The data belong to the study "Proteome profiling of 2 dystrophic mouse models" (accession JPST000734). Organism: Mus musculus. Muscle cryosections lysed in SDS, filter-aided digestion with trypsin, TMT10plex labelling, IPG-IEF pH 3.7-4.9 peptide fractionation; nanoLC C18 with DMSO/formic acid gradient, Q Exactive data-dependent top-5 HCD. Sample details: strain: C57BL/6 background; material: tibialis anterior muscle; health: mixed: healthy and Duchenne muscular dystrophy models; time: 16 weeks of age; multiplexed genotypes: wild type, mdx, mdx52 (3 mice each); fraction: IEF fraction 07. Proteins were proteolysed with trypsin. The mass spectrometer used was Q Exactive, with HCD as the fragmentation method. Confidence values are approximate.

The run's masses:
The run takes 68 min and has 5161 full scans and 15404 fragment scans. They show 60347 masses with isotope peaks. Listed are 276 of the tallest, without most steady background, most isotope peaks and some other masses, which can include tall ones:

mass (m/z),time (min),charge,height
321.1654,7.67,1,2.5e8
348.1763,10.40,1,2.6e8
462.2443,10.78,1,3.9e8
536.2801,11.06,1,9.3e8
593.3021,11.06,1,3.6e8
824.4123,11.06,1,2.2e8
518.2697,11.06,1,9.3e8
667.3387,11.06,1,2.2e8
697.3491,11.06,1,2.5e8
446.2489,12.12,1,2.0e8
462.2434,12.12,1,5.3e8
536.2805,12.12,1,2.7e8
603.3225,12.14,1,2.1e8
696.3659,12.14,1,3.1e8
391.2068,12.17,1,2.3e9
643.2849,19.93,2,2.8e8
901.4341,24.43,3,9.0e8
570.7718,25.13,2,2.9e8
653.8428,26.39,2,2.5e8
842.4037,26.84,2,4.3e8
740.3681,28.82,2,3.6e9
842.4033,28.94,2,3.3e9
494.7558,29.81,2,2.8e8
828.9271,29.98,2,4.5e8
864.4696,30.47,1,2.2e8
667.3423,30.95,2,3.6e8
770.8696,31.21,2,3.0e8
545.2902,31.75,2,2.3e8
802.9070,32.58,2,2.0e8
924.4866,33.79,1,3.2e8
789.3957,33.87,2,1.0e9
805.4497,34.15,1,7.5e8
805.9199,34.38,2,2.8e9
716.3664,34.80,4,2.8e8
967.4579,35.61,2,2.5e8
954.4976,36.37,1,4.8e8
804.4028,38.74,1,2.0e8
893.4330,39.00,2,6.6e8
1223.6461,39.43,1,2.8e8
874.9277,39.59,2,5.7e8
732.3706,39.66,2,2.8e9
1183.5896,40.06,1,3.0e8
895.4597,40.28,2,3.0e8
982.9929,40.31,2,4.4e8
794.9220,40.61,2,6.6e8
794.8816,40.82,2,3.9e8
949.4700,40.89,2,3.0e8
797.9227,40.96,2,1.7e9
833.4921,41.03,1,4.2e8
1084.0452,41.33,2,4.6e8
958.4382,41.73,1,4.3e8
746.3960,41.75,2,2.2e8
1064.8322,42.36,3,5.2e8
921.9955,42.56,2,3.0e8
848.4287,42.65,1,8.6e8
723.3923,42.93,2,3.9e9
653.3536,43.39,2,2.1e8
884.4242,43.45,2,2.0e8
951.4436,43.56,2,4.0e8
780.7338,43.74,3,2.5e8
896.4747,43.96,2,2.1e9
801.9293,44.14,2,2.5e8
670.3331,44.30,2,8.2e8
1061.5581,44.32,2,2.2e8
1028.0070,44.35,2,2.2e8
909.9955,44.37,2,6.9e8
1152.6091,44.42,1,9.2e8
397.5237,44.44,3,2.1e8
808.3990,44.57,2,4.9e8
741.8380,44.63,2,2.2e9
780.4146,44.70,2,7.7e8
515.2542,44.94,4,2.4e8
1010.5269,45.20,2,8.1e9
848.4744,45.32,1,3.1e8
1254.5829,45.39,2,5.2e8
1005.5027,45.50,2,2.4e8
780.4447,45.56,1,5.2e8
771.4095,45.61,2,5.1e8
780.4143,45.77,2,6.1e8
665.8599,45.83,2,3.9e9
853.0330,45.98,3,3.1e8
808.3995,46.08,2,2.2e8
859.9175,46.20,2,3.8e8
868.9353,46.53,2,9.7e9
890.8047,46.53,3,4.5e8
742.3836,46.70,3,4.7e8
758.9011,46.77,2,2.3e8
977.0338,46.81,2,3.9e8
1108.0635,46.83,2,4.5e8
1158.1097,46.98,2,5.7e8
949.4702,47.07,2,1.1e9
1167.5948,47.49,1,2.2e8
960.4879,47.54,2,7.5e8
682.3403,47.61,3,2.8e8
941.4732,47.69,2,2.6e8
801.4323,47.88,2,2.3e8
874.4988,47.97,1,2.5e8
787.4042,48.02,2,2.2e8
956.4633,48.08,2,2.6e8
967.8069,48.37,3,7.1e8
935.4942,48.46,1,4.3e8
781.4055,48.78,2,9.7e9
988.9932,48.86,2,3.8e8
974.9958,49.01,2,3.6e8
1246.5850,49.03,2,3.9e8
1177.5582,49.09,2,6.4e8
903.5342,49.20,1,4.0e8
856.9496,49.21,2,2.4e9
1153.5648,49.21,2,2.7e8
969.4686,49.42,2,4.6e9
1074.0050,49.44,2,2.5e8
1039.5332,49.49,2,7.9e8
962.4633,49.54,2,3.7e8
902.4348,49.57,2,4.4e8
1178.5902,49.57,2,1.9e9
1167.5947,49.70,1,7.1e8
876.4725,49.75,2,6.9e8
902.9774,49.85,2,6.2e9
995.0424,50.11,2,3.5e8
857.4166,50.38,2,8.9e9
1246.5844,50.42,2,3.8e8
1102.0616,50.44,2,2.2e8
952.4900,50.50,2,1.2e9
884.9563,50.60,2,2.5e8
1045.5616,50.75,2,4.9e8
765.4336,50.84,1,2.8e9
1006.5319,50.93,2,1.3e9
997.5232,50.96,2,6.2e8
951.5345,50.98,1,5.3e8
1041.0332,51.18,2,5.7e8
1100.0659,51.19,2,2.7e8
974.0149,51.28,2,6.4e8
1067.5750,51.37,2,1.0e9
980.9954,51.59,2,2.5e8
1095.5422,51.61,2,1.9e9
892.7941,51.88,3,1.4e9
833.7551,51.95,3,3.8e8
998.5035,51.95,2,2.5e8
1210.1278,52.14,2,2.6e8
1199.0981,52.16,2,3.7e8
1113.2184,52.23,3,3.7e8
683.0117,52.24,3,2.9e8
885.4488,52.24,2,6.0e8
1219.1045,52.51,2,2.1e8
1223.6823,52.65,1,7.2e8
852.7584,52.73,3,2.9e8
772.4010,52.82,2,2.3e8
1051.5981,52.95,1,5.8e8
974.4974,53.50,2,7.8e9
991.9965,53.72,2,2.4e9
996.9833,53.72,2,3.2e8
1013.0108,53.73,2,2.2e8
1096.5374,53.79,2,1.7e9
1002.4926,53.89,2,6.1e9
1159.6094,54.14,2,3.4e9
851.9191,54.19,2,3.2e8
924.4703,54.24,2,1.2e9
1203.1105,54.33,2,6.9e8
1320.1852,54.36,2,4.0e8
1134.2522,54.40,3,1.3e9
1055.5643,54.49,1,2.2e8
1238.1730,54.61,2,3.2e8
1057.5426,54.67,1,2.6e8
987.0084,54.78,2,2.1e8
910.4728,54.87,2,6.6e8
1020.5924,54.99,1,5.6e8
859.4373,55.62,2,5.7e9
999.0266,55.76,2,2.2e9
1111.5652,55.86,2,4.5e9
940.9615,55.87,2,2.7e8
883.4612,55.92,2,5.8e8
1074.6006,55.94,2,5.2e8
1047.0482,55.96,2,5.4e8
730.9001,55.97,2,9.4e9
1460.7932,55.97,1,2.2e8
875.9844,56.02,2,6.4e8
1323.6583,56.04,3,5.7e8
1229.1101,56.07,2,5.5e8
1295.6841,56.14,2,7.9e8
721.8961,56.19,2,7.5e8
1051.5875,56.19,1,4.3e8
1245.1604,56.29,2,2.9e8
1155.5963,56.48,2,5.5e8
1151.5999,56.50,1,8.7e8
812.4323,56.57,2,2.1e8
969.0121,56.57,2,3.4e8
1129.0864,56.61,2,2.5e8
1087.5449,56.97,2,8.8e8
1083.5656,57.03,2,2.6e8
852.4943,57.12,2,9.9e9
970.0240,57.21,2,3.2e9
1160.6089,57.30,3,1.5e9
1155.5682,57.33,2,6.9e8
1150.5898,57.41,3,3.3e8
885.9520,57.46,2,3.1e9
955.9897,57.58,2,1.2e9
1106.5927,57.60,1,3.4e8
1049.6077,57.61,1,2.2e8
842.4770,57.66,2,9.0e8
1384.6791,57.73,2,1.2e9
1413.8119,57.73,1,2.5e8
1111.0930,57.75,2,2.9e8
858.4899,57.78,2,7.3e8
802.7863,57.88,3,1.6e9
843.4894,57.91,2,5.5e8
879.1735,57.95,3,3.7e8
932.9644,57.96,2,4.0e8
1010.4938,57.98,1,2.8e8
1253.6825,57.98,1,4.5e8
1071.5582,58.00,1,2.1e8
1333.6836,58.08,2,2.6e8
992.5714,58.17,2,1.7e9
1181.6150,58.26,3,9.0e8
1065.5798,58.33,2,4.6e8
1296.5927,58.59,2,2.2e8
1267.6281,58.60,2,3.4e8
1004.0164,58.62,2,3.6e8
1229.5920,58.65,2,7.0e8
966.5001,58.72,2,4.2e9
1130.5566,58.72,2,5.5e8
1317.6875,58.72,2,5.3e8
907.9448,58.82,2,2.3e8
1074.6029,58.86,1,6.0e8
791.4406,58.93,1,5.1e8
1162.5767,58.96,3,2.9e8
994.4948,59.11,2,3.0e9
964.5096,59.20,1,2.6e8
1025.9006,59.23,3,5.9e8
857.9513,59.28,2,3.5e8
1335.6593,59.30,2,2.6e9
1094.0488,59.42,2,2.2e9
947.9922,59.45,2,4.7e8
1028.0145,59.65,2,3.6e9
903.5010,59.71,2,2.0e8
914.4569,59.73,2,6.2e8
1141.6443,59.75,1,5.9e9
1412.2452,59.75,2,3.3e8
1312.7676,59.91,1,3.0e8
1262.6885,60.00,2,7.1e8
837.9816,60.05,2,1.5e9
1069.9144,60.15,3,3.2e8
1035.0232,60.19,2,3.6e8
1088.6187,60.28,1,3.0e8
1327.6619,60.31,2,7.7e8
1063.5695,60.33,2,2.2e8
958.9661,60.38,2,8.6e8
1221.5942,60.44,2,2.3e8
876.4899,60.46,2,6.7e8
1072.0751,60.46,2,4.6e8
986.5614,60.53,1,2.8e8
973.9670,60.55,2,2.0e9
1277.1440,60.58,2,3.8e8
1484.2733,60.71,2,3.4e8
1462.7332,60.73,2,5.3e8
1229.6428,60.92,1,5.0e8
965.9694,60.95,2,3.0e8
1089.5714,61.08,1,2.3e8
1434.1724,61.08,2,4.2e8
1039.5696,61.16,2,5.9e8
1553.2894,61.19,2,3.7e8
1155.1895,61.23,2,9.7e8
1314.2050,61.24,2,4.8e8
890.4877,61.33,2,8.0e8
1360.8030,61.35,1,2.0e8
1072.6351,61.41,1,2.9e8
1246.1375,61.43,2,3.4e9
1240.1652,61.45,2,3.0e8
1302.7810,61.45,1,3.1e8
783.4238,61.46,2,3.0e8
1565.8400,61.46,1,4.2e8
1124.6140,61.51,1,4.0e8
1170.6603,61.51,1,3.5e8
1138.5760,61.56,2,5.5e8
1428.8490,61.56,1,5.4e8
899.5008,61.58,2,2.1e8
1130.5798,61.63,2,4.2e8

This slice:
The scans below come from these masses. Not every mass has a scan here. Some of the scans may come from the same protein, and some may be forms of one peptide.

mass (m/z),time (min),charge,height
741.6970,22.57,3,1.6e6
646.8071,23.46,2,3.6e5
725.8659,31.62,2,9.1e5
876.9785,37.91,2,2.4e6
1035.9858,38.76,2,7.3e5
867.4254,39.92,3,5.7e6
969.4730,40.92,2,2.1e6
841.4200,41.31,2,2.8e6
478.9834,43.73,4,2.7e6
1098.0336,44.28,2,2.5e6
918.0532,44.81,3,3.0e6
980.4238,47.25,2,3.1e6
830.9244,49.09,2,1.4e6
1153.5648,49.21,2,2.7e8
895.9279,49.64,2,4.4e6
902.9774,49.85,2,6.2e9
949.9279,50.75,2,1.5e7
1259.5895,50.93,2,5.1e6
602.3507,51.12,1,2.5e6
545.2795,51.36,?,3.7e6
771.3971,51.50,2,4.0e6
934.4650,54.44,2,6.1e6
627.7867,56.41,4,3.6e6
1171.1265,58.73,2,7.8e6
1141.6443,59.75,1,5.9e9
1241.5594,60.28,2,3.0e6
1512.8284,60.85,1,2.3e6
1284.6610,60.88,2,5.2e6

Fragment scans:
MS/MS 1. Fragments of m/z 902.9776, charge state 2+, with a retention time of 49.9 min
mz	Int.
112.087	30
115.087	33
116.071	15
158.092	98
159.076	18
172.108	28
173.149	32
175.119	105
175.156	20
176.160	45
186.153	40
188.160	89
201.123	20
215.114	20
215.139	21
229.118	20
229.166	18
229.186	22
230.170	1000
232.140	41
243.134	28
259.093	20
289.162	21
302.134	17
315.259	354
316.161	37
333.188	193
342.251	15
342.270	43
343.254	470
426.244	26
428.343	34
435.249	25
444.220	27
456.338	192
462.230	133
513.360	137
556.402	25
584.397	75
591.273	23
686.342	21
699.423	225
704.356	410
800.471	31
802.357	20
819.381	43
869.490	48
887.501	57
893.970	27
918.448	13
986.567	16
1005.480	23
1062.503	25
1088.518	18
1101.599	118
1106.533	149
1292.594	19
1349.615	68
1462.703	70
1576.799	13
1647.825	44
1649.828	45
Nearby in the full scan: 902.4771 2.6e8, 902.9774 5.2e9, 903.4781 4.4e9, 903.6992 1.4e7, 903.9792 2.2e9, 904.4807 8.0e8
Fragment assignments:
- y1, 175.119
- y2, 232.140
- y3, 333.188
- y4, 462.230
- y5, 591.273
- y6, 704.356
- y7, 819.381
- y8, 918.448
- y9, 1005.480
- y10, 1106.533
- y12, 1292.594
- y13, 1349.615
- y14, 1462.703
- b1, 343.254
- b2, 456.338
- b3, 513.360
- b4, 584.397
- b5, 699.423
- b6, 800.471
- b7, 887.501
- b8, 986.567
- b9, 1101.599
- y1-NH3, 158.092
- y2-NH3, 215.114
- y3-NH3, 316.161
- y4-H2O, 444.220
- y6-H2O, 686.342
- y7-NH3, 802.357
- y10-H2O, 1088.518
- b7-H2O, 869.490
- a1, 315.259
- a2, 428.343
- a4, 556.402
- parent-H2O^2, 893.970
- internal TG, 159.076
- internal DL-CO, 201.123
- internal LE-CO, 215.139
- internal DL, 229.118
- internal LE, 243.134
- internal EE, 259.093
- internal SVD, 302.134
- Imm-R-NH3, 112.087
- cleaved tag, 230.170
Top candidate: [TMT6plex]-ILGADTSVDLEETGR (very high, 99%)
Protein: ATP synthase F(1) complex subunit alpha, mitochondrial (Atp5f1a, Q03265)

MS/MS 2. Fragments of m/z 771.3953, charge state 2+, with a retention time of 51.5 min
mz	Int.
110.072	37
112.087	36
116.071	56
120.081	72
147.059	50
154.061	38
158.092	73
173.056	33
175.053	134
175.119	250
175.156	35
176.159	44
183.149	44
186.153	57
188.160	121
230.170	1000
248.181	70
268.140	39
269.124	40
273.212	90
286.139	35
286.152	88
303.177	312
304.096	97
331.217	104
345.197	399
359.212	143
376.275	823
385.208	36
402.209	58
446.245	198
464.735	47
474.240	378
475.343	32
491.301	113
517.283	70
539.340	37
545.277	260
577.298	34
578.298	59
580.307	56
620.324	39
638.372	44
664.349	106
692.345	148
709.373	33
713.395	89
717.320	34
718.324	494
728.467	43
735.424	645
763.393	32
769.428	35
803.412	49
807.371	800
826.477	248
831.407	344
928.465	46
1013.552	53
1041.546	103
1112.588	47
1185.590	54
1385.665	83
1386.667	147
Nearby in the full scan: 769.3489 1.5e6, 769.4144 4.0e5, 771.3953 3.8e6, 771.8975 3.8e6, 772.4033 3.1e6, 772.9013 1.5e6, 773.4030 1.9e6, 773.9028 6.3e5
Fragment assignments:
- y1, 376.275
- y2, 491.301
- y3, 638.372
- y4, 735.424
- b1, 345.197
- b2, 474.240
- b3, 545.277
- b4, 692.345
- b5, 807.371
- y4-H2O^2, 359.212
- a2, 446.245
- a3, 517.283
- a4, 664.349
- Imm-F, 120.081
- cleaved tag, 230.170
Top candidate: [TMT6plex]-DEAFDPFDK[TMT6plex] (very high, 99%)
Protein: 1-phosphatidylinositol 4,5-bisphosphate phosphodiesterase gamma-1 (Plcg1, Q62077)

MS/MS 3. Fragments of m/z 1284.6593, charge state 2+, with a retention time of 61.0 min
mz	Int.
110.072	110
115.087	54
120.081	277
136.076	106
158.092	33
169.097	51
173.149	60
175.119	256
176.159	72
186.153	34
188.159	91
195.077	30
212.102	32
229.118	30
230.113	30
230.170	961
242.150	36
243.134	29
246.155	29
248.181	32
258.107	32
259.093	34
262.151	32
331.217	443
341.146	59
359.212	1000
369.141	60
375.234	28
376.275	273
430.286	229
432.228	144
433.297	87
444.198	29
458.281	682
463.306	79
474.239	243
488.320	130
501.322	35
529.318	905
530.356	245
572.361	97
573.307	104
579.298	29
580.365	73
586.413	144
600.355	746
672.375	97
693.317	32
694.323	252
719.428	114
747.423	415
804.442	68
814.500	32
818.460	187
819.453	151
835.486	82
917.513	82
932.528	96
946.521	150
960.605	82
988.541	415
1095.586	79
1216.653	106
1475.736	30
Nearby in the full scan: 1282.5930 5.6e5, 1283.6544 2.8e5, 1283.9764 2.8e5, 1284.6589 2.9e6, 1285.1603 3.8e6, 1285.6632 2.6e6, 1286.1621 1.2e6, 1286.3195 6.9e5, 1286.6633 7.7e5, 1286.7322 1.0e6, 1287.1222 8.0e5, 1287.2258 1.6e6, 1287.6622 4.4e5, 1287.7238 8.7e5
Fragment assignments:
- y1, 175.119
- y2, 262.151
- y3, 375.234
- y4, 488.320
- y8, 917.513
- y9, 988.541
- y11, 1216.653
- y14, 1475.736
- b1, 359.212
- b2, 458.281
- b3, 529.318
- b4, 600.355
- b5, 747.423
- b6, 818.460
- b7, 946.521
- y1-NH3, 158.092
- a1, 331.217
- a2, 430.286
- a3, 501.322
- a4, 572.361
- a5, 719.428
- internal TQ-H2O, 212.102
- internal DL, 229.118
- internal TQ, 230.113
- internal VAA, 242.150
- internal Q[Deamidated]L, 243.134
- internal QQ[Deamidated], 258.107
- Imm-F, 120.081
- cleaved tag, 230.170
Top candidate: [TMT6plex]-EVAAFAQFGSDLDAATQQ[Deamidated]LLSR (low, 60%); [TMT6plex]-EVAAFAQFGSDLDAATQ[Deamidated]QLLSR (very low, 35%)
These differ only in where the modification sits.
Protein: ATP synthase F(1) complex subunit alpha, mitochondrial (Atp5f1a, Q03265)

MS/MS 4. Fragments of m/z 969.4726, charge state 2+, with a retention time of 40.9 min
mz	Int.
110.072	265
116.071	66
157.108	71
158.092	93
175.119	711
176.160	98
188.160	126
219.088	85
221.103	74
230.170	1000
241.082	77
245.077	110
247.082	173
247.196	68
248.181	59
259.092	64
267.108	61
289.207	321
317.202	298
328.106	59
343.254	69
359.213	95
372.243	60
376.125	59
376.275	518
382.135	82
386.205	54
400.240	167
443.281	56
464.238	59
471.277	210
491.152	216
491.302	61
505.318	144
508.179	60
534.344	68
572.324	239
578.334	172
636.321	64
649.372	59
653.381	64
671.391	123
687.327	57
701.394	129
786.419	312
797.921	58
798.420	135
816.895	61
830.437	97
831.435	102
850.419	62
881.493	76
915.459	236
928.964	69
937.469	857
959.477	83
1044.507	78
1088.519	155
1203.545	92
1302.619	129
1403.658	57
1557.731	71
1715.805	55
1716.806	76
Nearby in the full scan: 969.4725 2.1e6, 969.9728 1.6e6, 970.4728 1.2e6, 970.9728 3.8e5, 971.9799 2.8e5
Fragment assignments:
- y1, 175.119
- y6, 701.394
- y7, 830.437
- y8, 959.477
- y9, 1088.519
- y10, 1203.545
- y11, 1302.619
- y12, 1403.658
- b1, 317.202
- b2, 464.238
- b4, 636.321
- b6, 850.419
- y1-H2O, 157.108
- y1-NH3, 158.092
- y3-NH3, 386.205
- y14-CH4SO, 1557.731
- b2-CH4SO, 400.240
- b3-CH4SO, 471.277
- b4-CH4SO, 572.324
- b5-CH4SO, 671.391
- b6-CH4SO, 786.419
- b7-CH4SO, 915.459
- b8-CH4SO, 1044.507
- a1, 289.207
- parent-CH4SO^2, 937.469
- cleaved tag, 230.170
- y7 iso1, 831.435
Top candidate: [TMT6plex]-SM[Oxidation]ATVDEEEQAVLDR (very high, 99%)
Protein: NudC domain-containing protein 3 (Nudcd3, Q8R1N4)

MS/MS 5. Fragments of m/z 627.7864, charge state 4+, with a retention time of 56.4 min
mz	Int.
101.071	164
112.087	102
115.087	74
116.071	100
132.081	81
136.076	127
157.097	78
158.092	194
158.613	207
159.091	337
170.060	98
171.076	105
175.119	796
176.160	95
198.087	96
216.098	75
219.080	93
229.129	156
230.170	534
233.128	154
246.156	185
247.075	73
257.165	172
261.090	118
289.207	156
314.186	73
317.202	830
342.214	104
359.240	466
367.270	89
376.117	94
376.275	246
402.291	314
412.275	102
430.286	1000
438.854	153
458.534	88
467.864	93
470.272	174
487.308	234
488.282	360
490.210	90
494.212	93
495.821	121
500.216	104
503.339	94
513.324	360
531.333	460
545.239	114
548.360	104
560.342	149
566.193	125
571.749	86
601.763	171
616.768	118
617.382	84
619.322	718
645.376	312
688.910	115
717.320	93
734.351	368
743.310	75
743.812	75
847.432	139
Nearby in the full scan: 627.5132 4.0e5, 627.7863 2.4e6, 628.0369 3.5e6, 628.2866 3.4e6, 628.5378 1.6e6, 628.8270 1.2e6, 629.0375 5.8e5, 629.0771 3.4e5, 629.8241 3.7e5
Fragment assignments: none
Top candidate: no confident match

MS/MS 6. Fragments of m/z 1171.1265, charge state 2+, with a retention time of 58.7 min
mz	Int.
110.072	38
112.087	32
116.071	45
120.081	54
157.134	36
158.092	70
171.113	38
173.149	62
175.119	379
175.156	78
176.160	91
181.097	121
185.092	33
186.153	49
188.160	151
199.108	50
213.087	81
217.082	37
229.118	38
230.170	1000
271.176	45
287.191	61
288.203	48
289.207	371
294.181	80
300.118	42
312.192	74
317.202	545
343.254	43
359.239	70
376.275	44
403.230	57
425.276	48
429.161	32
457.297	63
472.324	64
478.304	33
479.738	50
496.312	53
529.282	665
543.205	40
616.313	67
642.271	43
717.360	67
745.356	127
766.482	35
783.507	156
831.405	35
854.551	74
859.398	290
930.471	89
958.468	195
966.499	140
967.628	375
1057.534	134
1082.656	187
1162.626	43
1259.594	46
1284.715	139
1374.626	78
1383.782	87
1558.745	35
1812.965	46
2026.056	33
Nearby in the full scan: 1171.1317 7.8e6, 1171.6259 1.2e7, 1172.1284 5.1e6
Fragment assignments:
- y1, 175.119
- y2, 288.203
- y3, 359.239
- y4, 472.324
- y7, 783.507
- y8, 854.551
- y9, 967.628
- y10, 1082.656
- y12, 1284.715
- y13, 1383.782
- y17, 1812.965
- b1, 317.202
- b3, 529.282
- b4, 616.313
- b5, 745.356
- b6, 859.398
- b7, 958.468
- b8, 1057.534
- b10, 1259.594
- b11, 1374.626
- b13, 1558.745
- y1-NH3, 158.092
- y2-NH3, 271.176
- y7-NH3, 766.482
- a1, 289.207
- a5, 717.360
- a6, 831.405
- a7, 930.471
- internal PT-CO, 171.113
- internal PT-H2O, 181.097
- internal PD-CO, 185.092
- internal PT, 199.108
- internal PD, 213.087
- internal SE, 217.082
- internal DL, 229.118
- internal PTL-H2O, 294.181
- internal PDS, 300.118
- internal PTL, 312.192
- internal PTLL, 425.276
- internal PDSE, 429.161
- internal PTLLA, 496.312
- internal PDSEN, 543.205
- internal PDSENV, 642.271
- Imm-R-NH3, 112.087
- cleaved tag, 230.170
Top candidate: [TMT6plex]-SPDSENVVSDDLAPTLLALR (very high, 99%)
Protein: Cardiomyopathy-associated protein 5 (Cmya5, E9QLJ0)

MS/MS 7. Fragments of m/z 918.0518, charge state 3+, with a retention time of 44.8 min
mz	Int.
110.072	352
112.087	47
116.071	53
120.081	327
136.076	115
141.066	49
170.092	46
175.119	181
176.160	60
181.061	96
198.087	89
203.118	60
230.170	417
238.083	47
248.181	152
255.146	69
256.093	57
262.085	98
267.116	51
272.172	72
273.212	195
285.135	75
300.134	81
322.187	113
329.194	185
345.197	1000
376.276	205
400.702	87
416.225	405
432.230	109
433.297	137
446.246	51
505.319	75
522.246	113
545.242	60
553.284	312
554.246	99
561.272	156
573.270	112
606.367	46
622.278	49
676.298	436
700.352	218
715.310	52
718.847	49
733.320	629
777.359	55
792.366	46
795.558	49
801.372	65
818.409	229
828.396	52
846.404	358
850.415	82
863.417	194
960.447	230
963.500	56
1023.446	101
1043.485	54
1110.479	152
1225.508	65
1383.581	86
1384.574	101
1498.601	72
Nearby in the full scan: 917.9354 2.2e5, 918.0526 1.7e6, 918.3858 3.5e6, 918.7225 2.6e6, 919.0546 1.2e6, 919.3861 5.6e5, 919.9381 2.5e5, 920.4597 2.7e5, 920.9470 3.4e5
Fragment assignments:
- y1, 175.119
- y2, 272.172
- y3, 329.194
- y4, 416.225
- y5, 553.284
- y6, 700.352
- y7, 863.417
- y8, 1023.446
- y9, 1110.479
- y10, 1225.508
- y12, 1383.581
- y13, 1498.601
- b1, 345.197
- b2, 432.230
- b3, 561.272
- b4, 676.298
- b5, 733.320
- b6, 846.404
- b7, 960.447
- y2-NH3, 255.146
- b5-H2O, 715.310
- b6-H2O, 828.396
- b8-CH4SO, 1043.485
- a6, 818.409
- internal NM[Oxidation], 262.085
- internal FH, 285.135
- Imm-H, 110.072
- Imm-R-NH3, 112.087
- Imm-F, 120.081
- Imm-Y, 136.076
- cleaved tag, 230.170
- y12 iso1, 1384.574
Top candidate: [TMT6plex]-N[Deamidated]SEDGLNM[Oxidation]FDGTDSC[Carbamidomethyl]YFHSGPR (very high, 99%)
Protein: 1,4-alpha-glucan-branching enzyme (Gbe1, Q9D6Y9)

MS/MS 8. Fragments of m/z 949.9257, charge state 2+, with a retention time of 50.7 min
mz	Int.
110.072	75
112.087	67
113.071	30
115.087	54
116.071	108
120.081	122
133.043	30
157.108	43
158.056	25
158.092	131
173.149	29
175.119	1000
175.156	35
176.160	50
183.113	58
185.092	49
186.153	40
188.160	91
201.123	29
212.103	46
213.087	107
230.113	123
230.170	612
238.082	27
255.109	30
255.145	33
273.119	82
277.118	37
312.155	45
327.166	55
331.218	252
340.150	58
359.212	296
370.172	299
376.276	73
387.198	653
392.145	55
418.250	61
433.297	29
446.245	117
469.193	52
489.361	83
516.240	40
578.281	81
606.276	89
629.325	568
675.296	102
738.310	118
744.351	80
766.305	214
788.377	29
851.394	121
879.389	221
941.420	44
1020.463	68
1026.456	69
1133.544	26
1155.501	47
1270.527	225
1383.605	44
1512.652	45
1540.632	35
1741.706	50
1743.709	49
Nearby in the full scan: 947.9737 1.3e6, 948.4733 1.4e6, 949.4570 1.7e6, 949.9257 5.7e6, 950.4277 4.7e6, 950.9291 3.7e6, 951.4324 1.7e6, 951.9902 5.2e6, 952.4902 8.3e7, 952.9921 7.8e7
Fragment assignments:
- y1, 175.119
- y3, 387.198
- y4, 516.240
- y5, 629.325
- y6, 744.351
- y8, 1020.463
- y9, 1133.544
- y12, 1540.632
- b1, 359.212
- b2, 446.245
- b3, 606.276
- b4, 766.305
- b5, 879.389
- b6, 1026.456
- b7, 1155.501
- b8, 1270.527
- b9, 1383.605
- b10, 1512.652
- y1-H2O, 157.108
- y1-NH3, 158.092
- y2-NH3, 273.119
- y3-NH3, 370.172
- a1, 331.218
- a2, 418.250
- a3, 578.281
- a4, 738.310
- a5, 851.394
- parent-NH3^2, 941.420
- internal PD-CO, 185.092
- internal PD, 213.087
- internal FE, 277.118
- internal FED, 392.145
- Imm-R-NH3, 112.087
- Imm-F, 120.081
- Imm-C(cam), 133.043
- cleaved tag, 230.170
Top candidate: [TMT6plex]-ESC[Carbamidomethyl]C[Carbamidomethyl]IFEDLEPDR (very high, 99%)
Protein: Cardiomyopathy-associated protein 5 (Cmya5, E9QLJ0)

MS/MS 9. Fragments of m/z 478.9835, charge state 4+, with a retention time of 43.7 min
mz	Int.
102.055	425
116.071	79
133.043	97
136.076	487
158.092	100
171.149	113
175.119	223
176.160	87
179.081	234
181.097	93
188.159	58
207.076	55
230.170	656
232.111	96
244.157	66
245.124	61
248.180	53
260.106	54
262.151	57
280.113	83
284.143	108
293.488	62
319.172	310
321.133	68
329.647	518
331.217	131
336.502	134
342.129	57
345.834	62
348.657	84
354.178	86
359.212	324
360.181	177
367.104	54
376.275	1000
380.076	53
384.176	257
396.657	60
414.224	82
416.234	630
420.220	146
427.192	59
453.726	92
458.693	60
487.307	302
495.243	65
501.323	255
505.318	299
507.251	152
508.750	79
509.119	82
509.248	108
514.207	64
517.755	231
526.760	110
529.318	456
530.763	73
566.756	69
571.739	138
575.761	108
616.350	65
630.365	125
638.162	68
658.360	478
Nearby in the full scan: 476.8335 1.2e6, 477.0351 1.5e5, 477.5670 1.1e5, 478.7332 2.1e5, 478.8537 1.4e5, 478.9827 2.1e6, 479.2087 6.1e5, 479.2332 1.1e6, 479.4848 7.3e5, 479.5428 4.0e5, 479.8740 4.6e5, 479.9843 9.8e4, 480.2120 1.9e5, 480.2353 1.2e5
Fragment assignments:
- y1, 376.275
- y2, 505.318
- y5^2, 458.693
- y7^2, 571.739
- b1, 359.212
- b2, 416.234
- b3, 529.318
- b4, 658.360
- y2-H2O, 487.307
- y2-H2O^2, 244.157
- y3-H2O, 616.350
- y6-H2O^2, 514.207
- a1, 331.217
- a3, 501.323
- a4, 630.365
- internal PED, 342.129
- internal PEDE[Cation:Ca], 509.119
- internal PEDE[Cation:Ca]E, 638.162
- Imm-E, 102.055
- cleaved tag, 230.170
Top candidate: [TMT6plex]-EGLELPEDEEEK[TMT6plex] with a calcium ion in place of two protons (+37.947 Da) (unlocalised) (high, 90%)
Protein: Heat shock protein HSP 90-beta (Hsp90ab1, P11499) (or a close relative)

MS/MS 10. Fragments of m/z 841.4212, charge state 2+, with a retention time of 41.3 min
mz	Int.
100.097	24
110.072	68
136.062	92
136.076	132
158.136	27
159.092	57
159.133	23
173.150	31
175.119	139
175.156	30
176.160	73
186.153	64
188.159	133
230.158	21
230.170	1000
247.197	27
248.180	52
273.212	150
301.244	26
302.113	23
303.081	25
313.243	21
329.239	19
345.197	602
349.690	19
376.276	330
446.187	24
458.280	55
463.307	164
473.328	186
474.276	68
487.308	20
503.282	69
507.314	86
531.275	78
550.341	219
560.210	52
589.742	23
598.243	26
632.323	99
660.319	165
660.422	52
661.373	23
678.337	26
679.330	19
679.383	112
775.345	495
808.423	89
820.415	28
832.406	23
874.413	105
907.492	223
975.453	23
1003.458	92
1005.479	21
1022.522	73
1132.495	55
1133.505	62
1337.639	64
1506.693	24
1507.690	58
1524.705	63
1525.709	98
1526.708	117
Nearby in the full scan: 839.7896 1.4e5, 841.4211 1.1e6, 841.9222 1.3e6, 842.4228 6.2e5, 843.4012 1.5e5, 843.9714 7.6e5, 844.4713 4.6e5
Fragment assignments:
- y1, 376.276
- y2, 463.307
- y3, 550.341
- y4, 679.383
- y5, 808.423
- y6, 907.492
- y7, 1022.522
- y9, 1337.639
- b1, 345.197
- b2, 531.275
- b3, 660.319
- b4, 775.345
- b5, 874.413
- b6, 1003.458
- b7, 1132.495
- y4-H2O, 661.373
- a2, 503.282
- a3, 632.323
- parent-H2O^2, 832.406
- Imm-W, 159.092
- cleaved tag, 230.170
- b7 iso1, 1133.505
Top candidate: [TMT6plex]-DWEDVEESSK[TMT6plex] (very high, 99%)
Protein: Serine/threonine/tyrosine-interacting-like protein 2 (Styxl2, Q148W8)

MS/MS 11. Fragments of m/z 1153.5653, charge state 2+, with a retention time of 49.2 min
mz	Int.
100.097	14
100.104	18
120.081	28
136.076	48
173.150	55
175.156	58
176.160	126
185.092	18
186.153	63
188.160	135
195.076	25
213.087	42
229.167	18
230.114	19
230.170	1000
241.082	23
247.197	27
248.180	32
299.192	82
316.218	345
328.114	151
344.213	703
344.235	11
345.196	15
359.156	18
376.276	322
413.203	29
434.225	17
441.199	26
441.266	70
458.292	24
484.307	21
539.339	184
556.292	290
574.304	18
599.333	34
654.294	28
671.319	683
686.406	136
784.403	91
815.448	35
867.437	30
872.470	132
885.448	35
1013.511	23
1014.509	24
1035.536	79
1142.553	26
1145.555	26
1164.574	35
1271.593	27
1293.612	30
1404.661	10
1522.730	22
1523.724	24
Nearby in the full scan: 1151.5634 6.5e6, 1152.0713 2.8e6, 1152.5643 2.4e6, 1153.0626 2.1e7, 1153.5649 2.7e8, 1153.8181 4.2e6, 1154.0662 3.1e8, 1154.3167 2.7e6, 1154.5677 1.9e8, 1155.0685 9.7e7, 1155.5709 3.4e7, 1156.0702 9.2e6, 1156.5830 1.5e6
Fragment assignments:
- y1, 376.276
- y2, 539.339
- y3, 686.406
- y4, 815.448
- y5, 872.470
- y6, 1035.536
- y7, 1164.574
- y8, 1293.612
- y10, 1522.730
- b1, 344.213
- b2, 441.266
- b3, 556.292
- b4, 671.319
- b5, 784.403
- b6, 885.448
- b7, 1013.511
- b8, 1142.553
- b9, 1271.593
- y9-NH3, 1404.661
- b4-NH3, 654.294
- b6-H2O, 867.437
- a1, 316.218
- internal PD-CO, 185.092
- internal PD, 213.087
- internal TQ, 230.114
- internal PDD, 328.114
- internal TQE, 359.156
- internal PDDI, 441.199
- Imm-F, 120.081
- Imm-Y, 136.076
- cleaved tag, 230.170
- b7 iso1, 1014.509
- y10 iso1, 1523.724
Top candidate: [TMT6plex]-NPDDITQEEYGEFYK[TMT6plex] (very high, 99%)
Protein: Heat shock protein HSP 90-beta (Hsp90ab1, P11499)

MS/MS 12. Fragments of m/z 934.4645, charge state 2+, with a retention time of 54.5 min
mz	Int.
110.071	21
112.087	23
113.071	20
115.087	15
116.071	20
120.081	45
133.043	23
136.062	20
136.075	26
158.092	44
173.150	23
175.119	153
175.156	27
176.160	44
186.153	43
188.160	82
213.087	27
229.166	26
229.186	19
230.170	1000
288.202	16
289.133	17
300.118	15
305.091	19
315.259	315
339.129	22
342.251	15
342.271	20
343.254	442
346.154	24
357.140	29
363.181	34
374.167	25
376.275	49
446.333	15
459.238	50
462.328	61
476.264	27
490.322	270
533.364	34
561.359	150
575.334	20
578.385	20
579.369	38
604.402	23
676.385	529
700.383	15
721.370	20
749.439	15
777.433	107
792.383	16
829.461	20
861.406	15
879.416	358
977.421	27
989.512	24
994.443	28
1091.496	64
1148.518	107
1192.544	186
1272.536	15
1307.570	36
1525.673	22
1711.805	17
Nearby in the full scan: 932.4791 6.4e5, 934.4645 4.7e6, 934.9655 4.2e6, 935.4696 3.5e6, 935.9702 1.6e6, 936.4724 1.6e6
Fragment assignments:
- y1, 175.119
- y3, 363.181
- y4, 476.264
- y5, 575.334
- y7, 792.383
- y8, 879.416
- y9, 994.443
- y10, 1091.496
- y11, 1192.544
- y12, 1307.570
- y14, 1525.673
- b1, 343.254
- b2, 490.322
- b3, 561.359
- b4, 676.385
- b5, 777.433
- b7, 989.512
- y1-NH3, 158.092
- y2-NH3, 289.133
- y3-NH3, 346.154
- y4-NH3, 459.238
- y8-H2O, 861.406
- y9-NH3, 977.421
- a1, 315.259
- a2, 462.328
- a3, 533.364
- a5, 749.439
- internal PD, 213.087
- internal PDS, 300.118
- internal SGC[Carbamidomethyl], 305.091
- internal PDSG, 357.140
- Imm-R-NH3, 112.087
- Imm-F, 120.081
- Imm-C(cam), 133.043
- cleaved tag, 230.170
Top candidate: [TMT6plex]-IFAN[Deamidated]TPDSGC[Carbamidomethyl]VLGMR (very high, 99%)
Protein: ATP-dependent 6-phosphofructokinase, muscle type (Pfkm, P47857)

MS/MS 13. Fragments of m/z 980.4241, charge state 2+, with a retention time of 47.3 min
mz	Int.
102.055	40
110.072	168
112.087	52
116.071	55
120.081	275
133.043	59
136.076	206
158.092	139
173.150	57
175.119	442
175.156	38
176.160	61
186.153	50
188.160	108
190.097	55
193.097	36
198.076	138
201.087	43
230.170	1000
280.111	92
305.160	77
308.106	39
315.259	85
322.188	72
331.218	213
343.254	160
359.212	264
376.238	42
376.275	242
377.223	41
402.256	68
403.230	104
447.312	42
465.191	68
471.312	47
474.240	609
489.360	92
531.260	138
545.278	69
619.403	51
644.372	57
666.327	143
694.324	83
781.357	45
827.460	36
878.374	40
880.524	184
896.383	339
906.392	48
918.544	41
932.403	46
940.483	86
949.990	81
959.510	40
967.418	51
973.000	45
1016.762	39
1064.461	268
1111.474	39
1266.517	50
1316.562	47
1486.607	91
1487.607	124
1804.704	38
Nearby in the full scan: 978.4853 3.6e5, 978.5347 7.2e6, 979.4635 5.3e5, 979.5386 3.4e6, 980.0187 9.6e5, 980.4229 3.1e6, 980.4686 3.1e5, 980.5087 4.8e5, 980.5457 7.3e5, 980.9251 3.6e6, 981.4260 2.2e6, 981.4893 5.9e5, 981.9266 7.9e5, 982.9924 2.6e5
Fragment assignments:
- y1, 175.119
- y2, 322.188
- y7, 906.392
- y9, 1064.461
- y11, 1266.517
- y13, 1486.607
- b1, 359.212
- b2, 474.240
- b3, 531.260
- b4, 694.324
- b5, 781.357
- b6, 896.383
- b7, 967.418
- b9, 1111.474
- y1-NH3, 158.092
- y2-NH3, 305.160
- y3-NH3, 465.191
- b6-H2O, 878.374
- a1, 331.218
- a4, 666.327
- internal C[Carbamidomethyl]F-CO, 280.111
- internal C[Carbamidomethyl]F, 308.106
- Imm-E, 102.055
- Imm-R-NH3, 112.087
- Imm-F, 120.081
- Imm-C(cam), 133.043
- Imm-Y, 136.076
- cleaved tag, 230.170
- y13 iso1, 1487.607
Top candidate: [TMT6plex]-EDGYSDASGFGYC[Carbamidomethyl]FR (very high, 99%)
Protein: Latent-transforming growth factor beta-binding protein 4 (Ltbp4, Q8K4G1)

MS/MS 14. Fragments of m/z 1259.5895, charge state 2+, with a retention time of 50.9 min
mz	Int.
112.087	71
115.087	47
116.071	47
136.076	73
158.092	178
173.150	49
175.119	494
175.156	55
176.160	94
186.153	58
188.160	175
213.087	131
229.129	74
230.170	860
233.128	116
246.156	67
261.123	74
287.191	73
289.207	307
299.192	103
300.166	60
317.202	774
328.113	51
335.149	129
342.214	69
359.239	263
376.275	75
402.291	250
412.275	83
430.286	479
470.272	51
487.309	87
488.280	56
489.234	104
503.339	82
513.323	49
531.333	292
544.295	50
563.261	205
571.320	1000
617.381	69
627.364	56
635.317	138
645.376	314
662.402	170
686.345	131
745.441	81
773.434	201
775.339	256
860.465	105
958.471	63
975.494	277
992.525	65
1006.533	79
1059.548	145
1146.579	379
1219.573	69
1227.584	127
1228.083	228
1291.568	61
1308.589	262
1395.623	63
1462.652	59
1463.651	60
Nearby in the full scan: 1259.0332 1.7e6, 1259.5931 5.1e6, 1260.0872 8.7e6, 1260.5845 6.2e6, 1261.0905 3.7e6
Fragment assignments:
- y1, 175.119
- y2, 246.156
- y3, 359.239
- y4, 488.280
- y5, 635.317
- b1, 317.202
- b2, 430.286
- b3, 531.333
- b4, 645.376
- b5, 773.434
- b6, 860.465
- b7, 975.494
- b9, 1308.589
- b10, 1395.623
- y1-NH3, 158.092
- y2-NH3, 229.129
- y3-NH3, 342.214
- y4-H2O, 470.272
- y5-CH4SO, 571.320
- y6-CH4SO, 686.345
- y9-CH4SO, 1059.548
- y10-CH4SO, 1146.579
- b2-H2O, 412.275
- b3-H2O, 513.323
- b4-H2O, 627.364
- b7-NH3, 958.471
- b9-NH3, 1291.568
- a1, 289.207
- a2, 402.291
- a3, 503.339
- a4, 617.381
- a5, 745.441
- parent-CH4SO^2, 1227.584
- internal PY-CO, 233.128
- internal PY, 261.123
- internal PYLD, 489.234
- Imm-R-NH3, 112.087
- Imm-Y, 136.076
- cleaved tag, 230.170
- parent-CH4SO^2 iso1, 1228.083
Top candidate: [TMT6plex]-SLTNQSDW[Dioxidation]DSPYLDM[Oxidation]ELAR (high, 85%)
Protein: Synaptopodin 2-like protein (Synpo2l, Q8BWB1)

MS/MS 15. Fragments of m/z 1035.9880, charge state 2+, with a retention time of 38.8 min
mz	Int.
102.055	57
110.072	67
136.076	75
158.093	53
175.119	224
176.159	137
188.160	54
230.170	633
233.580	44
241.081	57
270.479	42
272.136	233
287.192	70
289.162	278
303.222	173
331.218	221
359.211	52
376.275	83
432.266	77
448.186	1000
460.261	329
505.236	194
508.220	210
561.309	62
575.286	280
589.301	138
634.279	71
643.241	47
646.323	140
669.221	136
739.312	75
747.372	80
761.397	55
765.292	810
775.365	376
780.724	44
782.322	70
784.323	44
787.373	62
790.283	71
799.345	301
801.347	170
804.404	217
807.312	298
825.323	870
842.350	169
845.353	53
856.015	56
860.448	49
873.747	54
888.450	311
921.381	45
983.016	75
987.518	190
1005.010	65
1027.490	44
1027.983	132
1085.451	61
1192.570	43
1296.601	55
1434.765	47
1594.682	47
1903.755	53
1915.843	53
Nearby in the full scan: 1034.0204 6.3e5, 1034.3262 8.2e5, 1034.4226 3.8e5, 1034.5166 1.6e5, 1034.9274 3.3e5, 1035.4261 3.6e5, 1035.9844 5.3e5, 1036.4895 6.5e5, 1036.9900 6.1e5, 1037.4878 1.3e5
Fragment assignments:
- y1, 175.119
- y2, 289.162
- y4, 505.236
- y5, 634.279
- y8, 921.381
- y11, 1296.601
- b1, 331.218
- b2, 460.261
- b3, 589.301
- b4, 646.323
- b5, 775.365
- b6, 888.450
- b7, 987.518
- y1-NH3, 158.093
- y2-NH3, 272.136
- y14-NH3, 1594.682
- a1, 303.222
- a2, 432.266
- a3, 561.309
- a5, 747.372
- Imm-E, 102.055
- Imm-Y, 136.076
- cleaved tag, 230.170
Top candidate: [TMT6plex]-TEEGEIVYSAEESENR (very high, 99%)
Protein: Heterogeneous nuclear ribonucleoprotein L-like (Hnrnpll, Q921F4)

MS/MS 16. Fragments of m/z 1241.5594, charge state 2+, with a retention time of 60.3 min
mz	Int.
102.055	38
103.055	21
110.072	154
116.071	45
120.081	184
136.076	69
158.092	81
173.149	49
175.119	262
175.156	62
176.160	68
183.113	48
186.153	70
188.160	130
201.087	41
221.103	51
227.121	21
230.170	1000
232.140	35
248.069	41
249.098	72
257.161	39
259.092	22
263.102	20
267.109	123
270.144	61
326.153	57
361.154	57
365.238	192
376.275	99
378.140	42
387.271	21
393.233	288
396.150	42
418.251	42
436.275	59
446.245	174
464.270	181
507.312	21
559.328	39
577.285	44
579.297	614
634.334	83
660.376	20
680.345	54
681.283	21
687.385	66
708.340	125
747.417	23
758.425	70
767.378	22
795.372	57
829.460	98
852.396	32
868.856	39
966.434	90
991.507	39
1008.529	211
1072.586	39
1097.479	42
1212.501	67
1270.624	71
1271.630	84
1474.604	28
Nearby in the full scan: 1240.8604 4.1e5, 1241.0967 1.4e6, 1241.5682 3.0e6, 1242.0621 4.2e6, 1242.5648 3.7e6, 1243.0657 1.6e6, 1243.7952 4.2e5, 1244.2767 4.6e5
Fragment assignments:
- y1, 175.119
- y3, 387.271
- y5, 634.334
- y6, 747.417
- y8, 1008.529
- y10, 1270.624
- b1, 393.233
- b2, 464.270
- b3, 579.297
- b4, 708.340
- b5, 795.372
- b6, 852.396
- b7, 966.434
- b8, 1097.479
- b9, 1212.501
- b11, 1474.604
- y1-NH3, 158.092
- y2-NH3, 257.161
- y8-NH3, 991.507
- a1, 365.238
- a2, 436.275
- a4, 680.345
- a5, 767.378
- internal SC[Carbamidomethyl], 248.069
- internal DF, 263.102
- internal ISC[Carbamidomethyl], 361.154
- Imm-E, 102.055
- Imm-F, 120.081
- Imm-Y, 136.076
- cleaved tag, 230.170
- y10 iso1, 1271.630
Top candidate: [TMT6plex]-YADESGNMDFDNFISC[Carbamidomethyl]LVR (very high, 99%)
Protein: Calpain small subunit 1 (Capns1, O88456)

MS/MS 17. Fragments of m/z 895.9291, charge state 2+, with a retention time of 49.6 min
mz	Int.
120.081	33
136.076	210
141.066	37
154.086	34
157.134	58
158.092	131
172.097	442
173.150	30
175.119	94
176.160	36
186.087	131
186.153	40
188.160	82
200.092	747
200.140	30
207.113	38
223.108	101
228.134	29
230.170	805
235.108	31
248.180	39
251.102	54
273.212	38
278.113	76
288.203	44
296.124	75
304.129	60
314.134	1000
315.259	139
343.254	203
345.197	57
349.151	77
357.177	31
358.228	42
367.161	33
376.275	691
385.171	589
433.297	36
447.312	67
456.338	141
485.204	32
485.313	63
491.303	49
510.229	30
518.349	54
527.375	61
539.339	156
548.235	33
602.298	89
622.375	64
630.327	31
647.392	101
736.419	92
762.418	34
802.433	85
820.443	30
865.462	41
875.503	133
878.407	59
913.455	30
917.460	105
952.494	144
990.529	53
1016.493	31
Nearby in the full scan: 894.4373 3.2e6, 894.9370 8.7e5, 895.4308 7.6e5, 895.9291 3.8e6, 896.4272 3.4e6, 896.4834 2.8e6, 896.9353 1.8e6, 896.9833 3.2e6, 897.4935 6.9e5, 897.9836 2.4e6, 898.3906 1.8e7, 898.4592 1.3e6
Fragment assignments: none
Top candidate: unidentified

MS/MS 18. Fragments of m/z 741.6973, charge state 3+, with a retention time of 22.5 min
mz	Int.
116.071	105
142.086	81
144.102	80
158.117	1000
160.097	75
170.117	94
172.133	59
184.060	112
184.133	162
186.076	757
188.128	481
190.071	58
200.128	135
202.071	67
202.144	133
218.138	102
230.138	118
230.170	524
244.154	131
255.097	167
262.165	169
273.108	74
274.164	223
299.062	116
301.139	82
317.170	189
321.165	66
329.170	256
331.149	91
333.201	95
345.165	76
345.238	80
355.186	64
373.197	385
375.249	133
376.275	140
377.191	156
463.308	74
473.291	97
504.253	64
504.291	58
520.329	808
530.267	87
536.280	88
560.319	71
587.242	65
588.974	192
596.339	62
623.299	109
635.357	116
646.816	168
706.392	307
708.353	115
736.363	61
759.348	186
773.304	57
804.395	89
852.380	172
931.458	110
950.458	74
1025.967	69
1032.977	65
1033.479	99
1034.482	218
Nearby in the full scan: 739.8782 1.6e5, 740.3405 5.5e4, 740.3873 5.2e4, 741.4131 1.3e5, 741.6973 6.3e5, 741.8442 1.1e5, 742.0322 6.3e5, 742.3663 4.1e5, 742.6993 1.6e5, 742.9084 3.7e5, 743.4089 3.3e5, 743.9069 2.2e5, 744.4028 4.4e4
Fragment assignments:
- y1, 376.275
- y2, 463.308
- y3, 520.329
- y4, 635.357
- y5, 706.392
- y7, 950.458
- y10^2, 646.816
- b3, 473.291
- b6, 931.458
- b11^2, 759.348
- b13^2, 852.380
- y6-NH3, 804.395
- cleaved tag, 230.170
Top candidate: [TMT6plex]-TAADK[Succinyl]DRGEEDADGSK[TMT6plex] (moderate, 80%)
Protein: Eukaryotic translation initiation factor 4 gamma 1 (Eif4g1, Q6NZJ6), if the peptide is right

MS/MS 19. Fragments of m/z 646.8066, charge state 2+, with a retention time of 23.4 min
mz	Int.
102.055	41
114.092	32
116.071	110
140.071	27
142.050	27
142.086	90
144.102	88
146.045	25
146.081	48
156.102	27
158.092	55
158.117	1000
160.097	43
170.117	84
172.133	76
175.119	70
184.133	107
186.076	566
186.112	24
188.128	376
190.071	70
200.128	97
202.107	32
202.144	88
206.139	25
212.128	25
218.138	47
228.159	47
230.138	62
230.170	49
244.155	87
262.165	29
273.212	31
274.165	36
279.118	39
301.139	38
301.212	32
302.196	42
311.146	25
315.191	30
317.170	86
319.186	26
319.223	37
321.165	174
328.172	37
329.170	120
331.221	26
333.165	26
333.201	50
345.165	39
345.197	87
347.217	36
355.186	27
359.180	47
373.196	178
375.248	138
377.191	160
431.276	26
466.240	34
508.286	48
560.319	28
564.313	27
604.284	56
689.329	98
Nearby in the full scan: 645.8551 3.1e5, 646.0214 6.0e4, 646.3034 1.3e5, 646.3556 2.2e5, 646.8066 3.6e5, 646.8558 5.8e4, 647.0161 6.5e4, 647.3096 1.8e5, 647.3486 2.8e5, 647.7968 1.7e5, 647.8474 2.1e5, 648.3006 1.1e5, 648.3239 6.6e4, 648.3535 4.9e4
Fragment assignments:
- y1, 175.119
- y2, 328.172
- y4, 604.284
- b1, 345.197
- b4, 689.329
- y1-NH3, 158.092
- y2-NH3, 311.146
- Imm-E, 102.055
- cleaved tag, 230.170
Top candidate: [TMT6plex]-DQTDFEH[Oxidation]R (very low, 35%)
Protein: ATP-dependent 6-phosphofructokinase, muscle type (Pfkm, P47857), if the peptide is right

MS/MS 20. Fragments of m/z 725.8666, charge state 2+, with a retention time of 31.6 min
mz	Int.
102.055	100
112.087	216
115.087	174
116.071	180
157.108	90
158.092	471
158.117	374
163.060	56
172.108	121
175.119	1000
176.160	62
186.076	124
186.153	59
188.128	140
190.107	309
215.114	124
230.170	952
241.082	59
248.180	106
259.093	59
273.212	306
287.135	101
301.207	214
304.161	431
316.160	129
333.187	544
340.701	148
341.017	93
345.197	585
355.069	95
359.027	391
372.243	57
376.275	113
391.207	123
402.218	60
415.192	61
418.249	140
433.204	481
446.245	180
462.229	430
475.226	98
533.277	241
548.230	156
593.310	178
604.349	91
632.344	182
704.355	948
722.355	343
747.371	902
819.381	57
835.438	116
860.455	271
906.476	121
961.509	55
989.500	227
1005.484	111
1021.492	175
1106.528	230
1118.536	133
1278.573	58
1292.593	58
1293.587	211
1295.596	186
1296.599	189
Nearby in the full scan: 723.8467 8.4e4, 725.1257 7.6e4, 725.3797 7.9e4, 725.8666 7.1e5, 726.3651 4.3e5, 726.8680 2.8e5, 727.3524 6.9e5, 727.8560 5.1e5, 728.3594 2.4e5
Relative to scan 1, the neutral mass is about 354.22 Da lighter. Recurring here: scan 1's y1, y3, y4, y6, y7, y9 and y10. Shifted by that mass: that scan's b5 to 345.197 (b1 here), b6 to 446.245 (b2 here), b7 to 533.277 (b3 here), b8 to 632.344 (b4 here), b9 to 747.371 (b5 here).
Fragment assignments:
- y1, 175.119
- y3, 333.187
- y4, 462.229
- y6, 704.355
- y7, 819.381
- y9, 1005.484
- y10, 1106.528
- b1, 345.197
- b2, 446.245
- b3, 533.277
- b4, 632.344
- b5, 747.371
- b6, 860.455
- b7, 989.500
- b8, 1118.536
- y1-H2O, 157.108
- y1-NH3, 158.092
- y2-NH3, 215.114
- y3-NH3, 316.160
- y5-H2O^2, 287.135
- a2, 418.249
- a4, 604.349
- a7, 961.509
- internal EE-H2O, 241.082
- internal EE, 259.093
- Imm-E, 102.055
- Imm-R-NH3, 112.087
- cleaved tag, 230.170
Top candidate: [TMT6plex]-DTSVDLEETGR (very high, 99%)
Protein: ATP synthase F(1) complex subunit alpha, mitochondrial (Atp5f1a, Q03265)

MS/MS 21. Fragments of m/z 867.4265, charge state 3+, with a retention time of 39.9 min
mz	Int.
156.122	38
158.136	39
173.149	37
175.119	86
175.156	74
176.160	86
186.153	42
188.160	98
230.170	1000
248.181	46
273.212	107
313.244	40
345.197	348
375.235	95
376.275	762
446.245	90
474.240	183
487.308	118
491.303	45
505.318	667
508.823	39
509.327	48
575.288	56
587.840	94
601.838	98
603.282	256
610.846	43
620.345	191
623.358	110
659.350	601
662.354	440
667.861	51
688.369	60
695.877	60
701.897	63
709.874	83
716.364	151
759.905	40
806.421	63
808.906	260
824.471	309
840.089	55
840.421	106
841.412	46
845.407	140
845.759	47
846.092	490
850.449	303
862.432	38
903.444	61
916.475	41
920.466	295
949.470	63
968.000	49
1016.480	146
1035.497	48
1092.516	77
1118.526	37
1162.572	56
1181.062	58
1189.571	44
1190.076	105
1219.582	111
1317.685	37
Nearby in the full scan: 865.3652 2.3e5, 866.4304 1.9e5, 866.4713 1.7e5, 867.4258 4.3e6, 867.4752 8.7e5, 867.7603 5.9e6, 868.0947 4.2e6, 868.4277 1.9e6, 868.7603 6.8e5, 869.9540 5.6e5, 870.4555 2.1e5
Fragment assignments:
- y1, 376.275
- y2, 505.318
- y3, 620.345
- y4, 806.421
- y5, 920.466
- y6, 1035.497
- b1, 345.197
- b2, 474.240
- b3, 603.282
- b4, 716.364
- b5, 845.407
- b6^2, 601.838
- b7, 1317.685
- b7^2, 659.350
- b8^2, 709.874
- y2-H2O, 487.308
- y5-NH3, 903.444
- y7-CH4SO, 1118.526
- y8-CH4SO, 1219.582
- a2, 446.245
- a3, 575.288
- a4, 688.369
- parent-CH4SO^3, 846.092
- cleaved tag, 230.170
Top candidate: [TMT6plex]-DEELEK[TMT6plex]DTM[Oxidation]DNWDEK[TMT6plex] (very high, 99%)
Protein: Zinc finger CCCH domain-containing protein 15 (Zc3h15, Q3TIV5)

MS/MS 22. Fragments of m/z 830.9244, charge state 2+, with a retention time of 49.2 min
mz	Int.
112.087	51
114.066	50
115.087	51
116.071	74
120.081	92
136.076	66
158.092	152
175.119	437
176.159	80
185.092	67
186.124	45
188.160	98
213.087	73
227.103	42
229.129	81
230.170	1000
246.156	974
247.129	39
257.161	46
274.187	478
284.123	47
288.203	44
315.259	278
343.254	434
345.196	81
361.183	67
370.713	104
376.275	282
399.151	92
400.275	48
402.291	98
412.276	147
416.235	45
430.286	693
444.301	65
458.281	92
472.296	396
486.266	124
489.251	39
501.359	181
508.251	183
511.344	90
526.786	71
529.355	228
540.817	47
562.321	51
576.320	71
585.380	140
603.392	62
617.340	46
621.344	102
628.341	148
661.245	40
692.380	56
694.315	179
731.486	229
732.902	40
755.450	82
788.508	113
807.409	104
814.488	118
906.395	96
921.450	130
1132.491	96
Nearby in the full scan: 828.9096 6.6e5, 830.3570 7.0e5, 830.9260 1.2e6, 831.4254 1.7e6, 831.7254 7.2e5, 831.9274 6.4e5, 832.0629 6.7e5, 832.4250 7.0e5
Fragment assignments:
- y1, 175.119
- y2, 246.156
- y3, 361.183
- y4, 508.251
- y6, 694.315
- y8, 906.395
- y10, 1132.491
- b1, 343.254
- b2, 430.286
- b3, 529.355
- b5, 755.450
- y1-NH3, 158.092
- y2-NH3, 229.129
- b2-H2O, 412.276
- b3-H2O, 511.344
- a1, 315.259
- a2, 402.291
- a3, 501.359
- internal PD-CO, 185.092
- internal PD, 213.087
- internal PE, 227.103
- internal PDA, 284.123
- internal PDAD, 399.151
- internal PDADFD, 661.245
- Imm-R-NH3, 112.087
- Imm-F, 120.081
- cleaved tag, 230.170
Top candidate: [TMT6plex]-LSVPEPDADFDAR (very high, 99%)
Protein: EMILIN-2 (Emilin2, Q8K482)

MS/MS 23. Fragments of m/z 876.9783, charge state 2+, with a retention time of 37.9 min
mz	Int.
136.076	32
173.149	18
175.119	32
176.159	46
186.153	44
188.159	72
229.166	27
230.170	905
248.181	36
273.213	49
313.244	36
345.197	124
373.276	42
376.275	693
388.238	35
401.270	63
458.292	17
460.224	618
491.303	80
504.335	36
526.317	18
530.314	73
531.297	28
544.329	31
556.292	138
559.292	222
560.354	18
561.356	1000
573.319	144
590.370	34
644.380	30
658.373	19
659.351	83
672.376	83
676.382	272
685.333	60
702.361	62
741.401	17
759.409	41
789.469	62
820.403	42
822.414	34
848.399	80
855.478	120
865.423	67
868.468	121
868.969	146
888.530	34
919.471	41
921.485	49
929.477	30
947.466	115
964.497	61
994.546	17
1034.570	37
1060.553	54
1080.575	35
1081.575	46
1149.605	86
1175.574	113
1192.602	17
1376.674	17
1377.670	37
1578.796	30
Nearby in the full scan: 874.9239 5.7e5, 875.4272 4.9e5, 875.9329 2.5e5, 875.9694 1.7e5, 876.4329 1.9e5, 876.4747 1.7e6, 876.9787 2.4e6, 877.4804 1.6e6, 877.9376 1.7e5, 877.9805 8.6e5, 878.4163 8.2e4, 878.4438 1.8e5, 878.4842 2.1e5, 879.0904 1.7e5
Fragment assignments:
- y1, 376.275
- y2, 491.303
- y3, 590.370
- y8, 1080.575
- b1, 345.197
- b2, 460.224
- b3, 559.292
- b4, 672.376
- b5, 759.409
- b11, 1376.674
- b5-H2O, 741.401
- b7-H2O, 929.477
- a3, 531.297
- a4, 644.380
- cleaved tag, 230.170
- y8 iso1, 1081.575
- b11 iso1, 1377.670
Top candidate: [TMT6plex]-DDVISSTQSVDK[TMT6plex] as its M+1 isotope (very high, 99%)
Protein: Xin actin-binding repeat-containing protein 2 (Xirp2, Q4U4S6)

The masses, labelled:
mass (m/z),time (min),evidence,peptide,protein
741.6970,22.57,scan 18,[TMT6plex]-TAADK[Succinyl]DRGEEDADGSK[TMT6plex] (uncertain),"Eif4g1, if the peptide is right"
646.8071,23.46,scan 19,[TMT6plex]-DQTDFEH[Oxidation]R (only a guess),"Pfkm, if the peptide is right"
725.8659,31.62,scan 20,[TMT6plex]-DTSVDLEETGR,Atp5f1a
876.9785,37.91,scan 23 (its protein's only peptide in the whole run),[TMT6plex]-DDVISSTQSVDK[TMT6plex] as its M+1 isotope,Xirp2 (rests on one peptide)
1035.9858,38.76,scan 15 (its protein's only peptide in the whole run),[TMT6plex]-TEEGEIVYSAEESENR,Hnrnpll (rests on one peptide)
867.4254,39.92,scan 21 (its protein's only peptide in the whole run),[TMT6plex]-DEELEK[TMT6plex]DTM[Oxidation]DNWDEK[TMT6plex],Zc3h15 (rests on one peptide)
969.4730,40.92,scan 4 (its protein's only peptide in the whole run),[TMT6plex]-SM[Oxidation]ATVDEEEQAVLDR,Nudcd3 (rests on one peptide)
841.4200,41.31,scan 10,[TMT6plex]-DWEDVEESSK[TMT6plex],Styxl2
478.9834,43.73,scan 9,[TMT6plex]-EGLELPEDEEEK[TMT6plex] with a calcium ion in place of two protons (+37.947 Da); the site is not settled,Hsp90ab1 (or a close relative)
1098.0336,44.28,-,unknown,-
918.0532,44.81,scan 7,[TMT6plex]-N[Deamidated]SEDGLNM[Oxidation]FDGTDSC[Carbamidomethyl]YFHSGPR,Gbe1
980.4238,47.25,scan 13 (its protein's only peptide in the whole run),[TMT6plex]-EDGYSDASGFGYC[Carbamidomethyl]FR,Ltbp4 (rests on one peptide)
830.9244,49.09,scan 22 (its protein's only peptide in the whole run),[TMT6plex]-LSVPEPDADFDAR,Emilin2 (rests on one peptide)
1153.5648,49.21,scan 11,[TMT6plex]-NPDDITQEEYGEFYK[TMT6plex],Hsp90ab1
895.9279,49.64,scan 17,unknown,-
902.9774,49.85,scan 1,[TMT6plex]-ILGADTSVDLEETGR,Atp5f1a
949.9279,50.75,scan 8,[TMT6plex]-ESC[Carbamidomethyl]C[Carbamidomethyl]IFEDLEPDR,Cmya5
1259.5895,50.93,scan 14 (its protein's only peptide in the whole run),[TMT6plex]-SLTNQSDW[Dioxidation]DSPYLDM[Oxidation]ELAR,Synpo2l (rests on one peptide)
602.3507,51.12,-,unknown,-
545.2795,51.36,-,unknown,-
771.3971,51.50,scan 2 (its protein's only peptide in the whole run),[TMT6plex]-DEAFDPFDK[TMT6plex],Plcg1 (rests on one peptide)
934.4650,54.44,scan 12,[TMT6plex]-IFAN[Deamidated]TPDSGC[Carbamidomethyl]VLGMR,Pfkm
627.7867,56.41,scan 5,unknown,-
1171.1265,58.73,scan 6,[TMT6plex]-SPDSENVVSDDLAPTLLALR,Cmya5
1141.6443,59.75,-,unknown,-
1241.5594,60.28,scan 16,[TMT6plex]-YADESGNMDFDNFISC[Carbamidomethyl]LVR,Capns1
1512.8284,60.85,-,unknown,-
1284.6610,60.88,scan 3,[TMT6plex]-EVAAFAQFGSDLDAATQQ[Deamidated]LLSR (site uncertain),Atp5f1a

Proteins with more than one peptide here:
- Scans 1, 3 and 20: 3 peptides of ATP synthase F(1) complex subunit alpha, mitochondrial (Atp5f1a, Q03265). These scans cover residues 59-73 and 442-463 of its 553 residues.
- Scans 6 and 8: 2 peptides of Cardiomyopathy-associated protein 5 (Cmya5, E9QLJ0). These scans cover residues 1566-1585 and 3372-3384 of its 3676 residues.
- Scans 9 and 11: 2 peptides of Heat shock protein HSP 90-beta (Hsp90ab1, P11499). These scans cover residues 292-306 and 539-550 of its 724 residues. 1 of the peptides could also come from a close relative.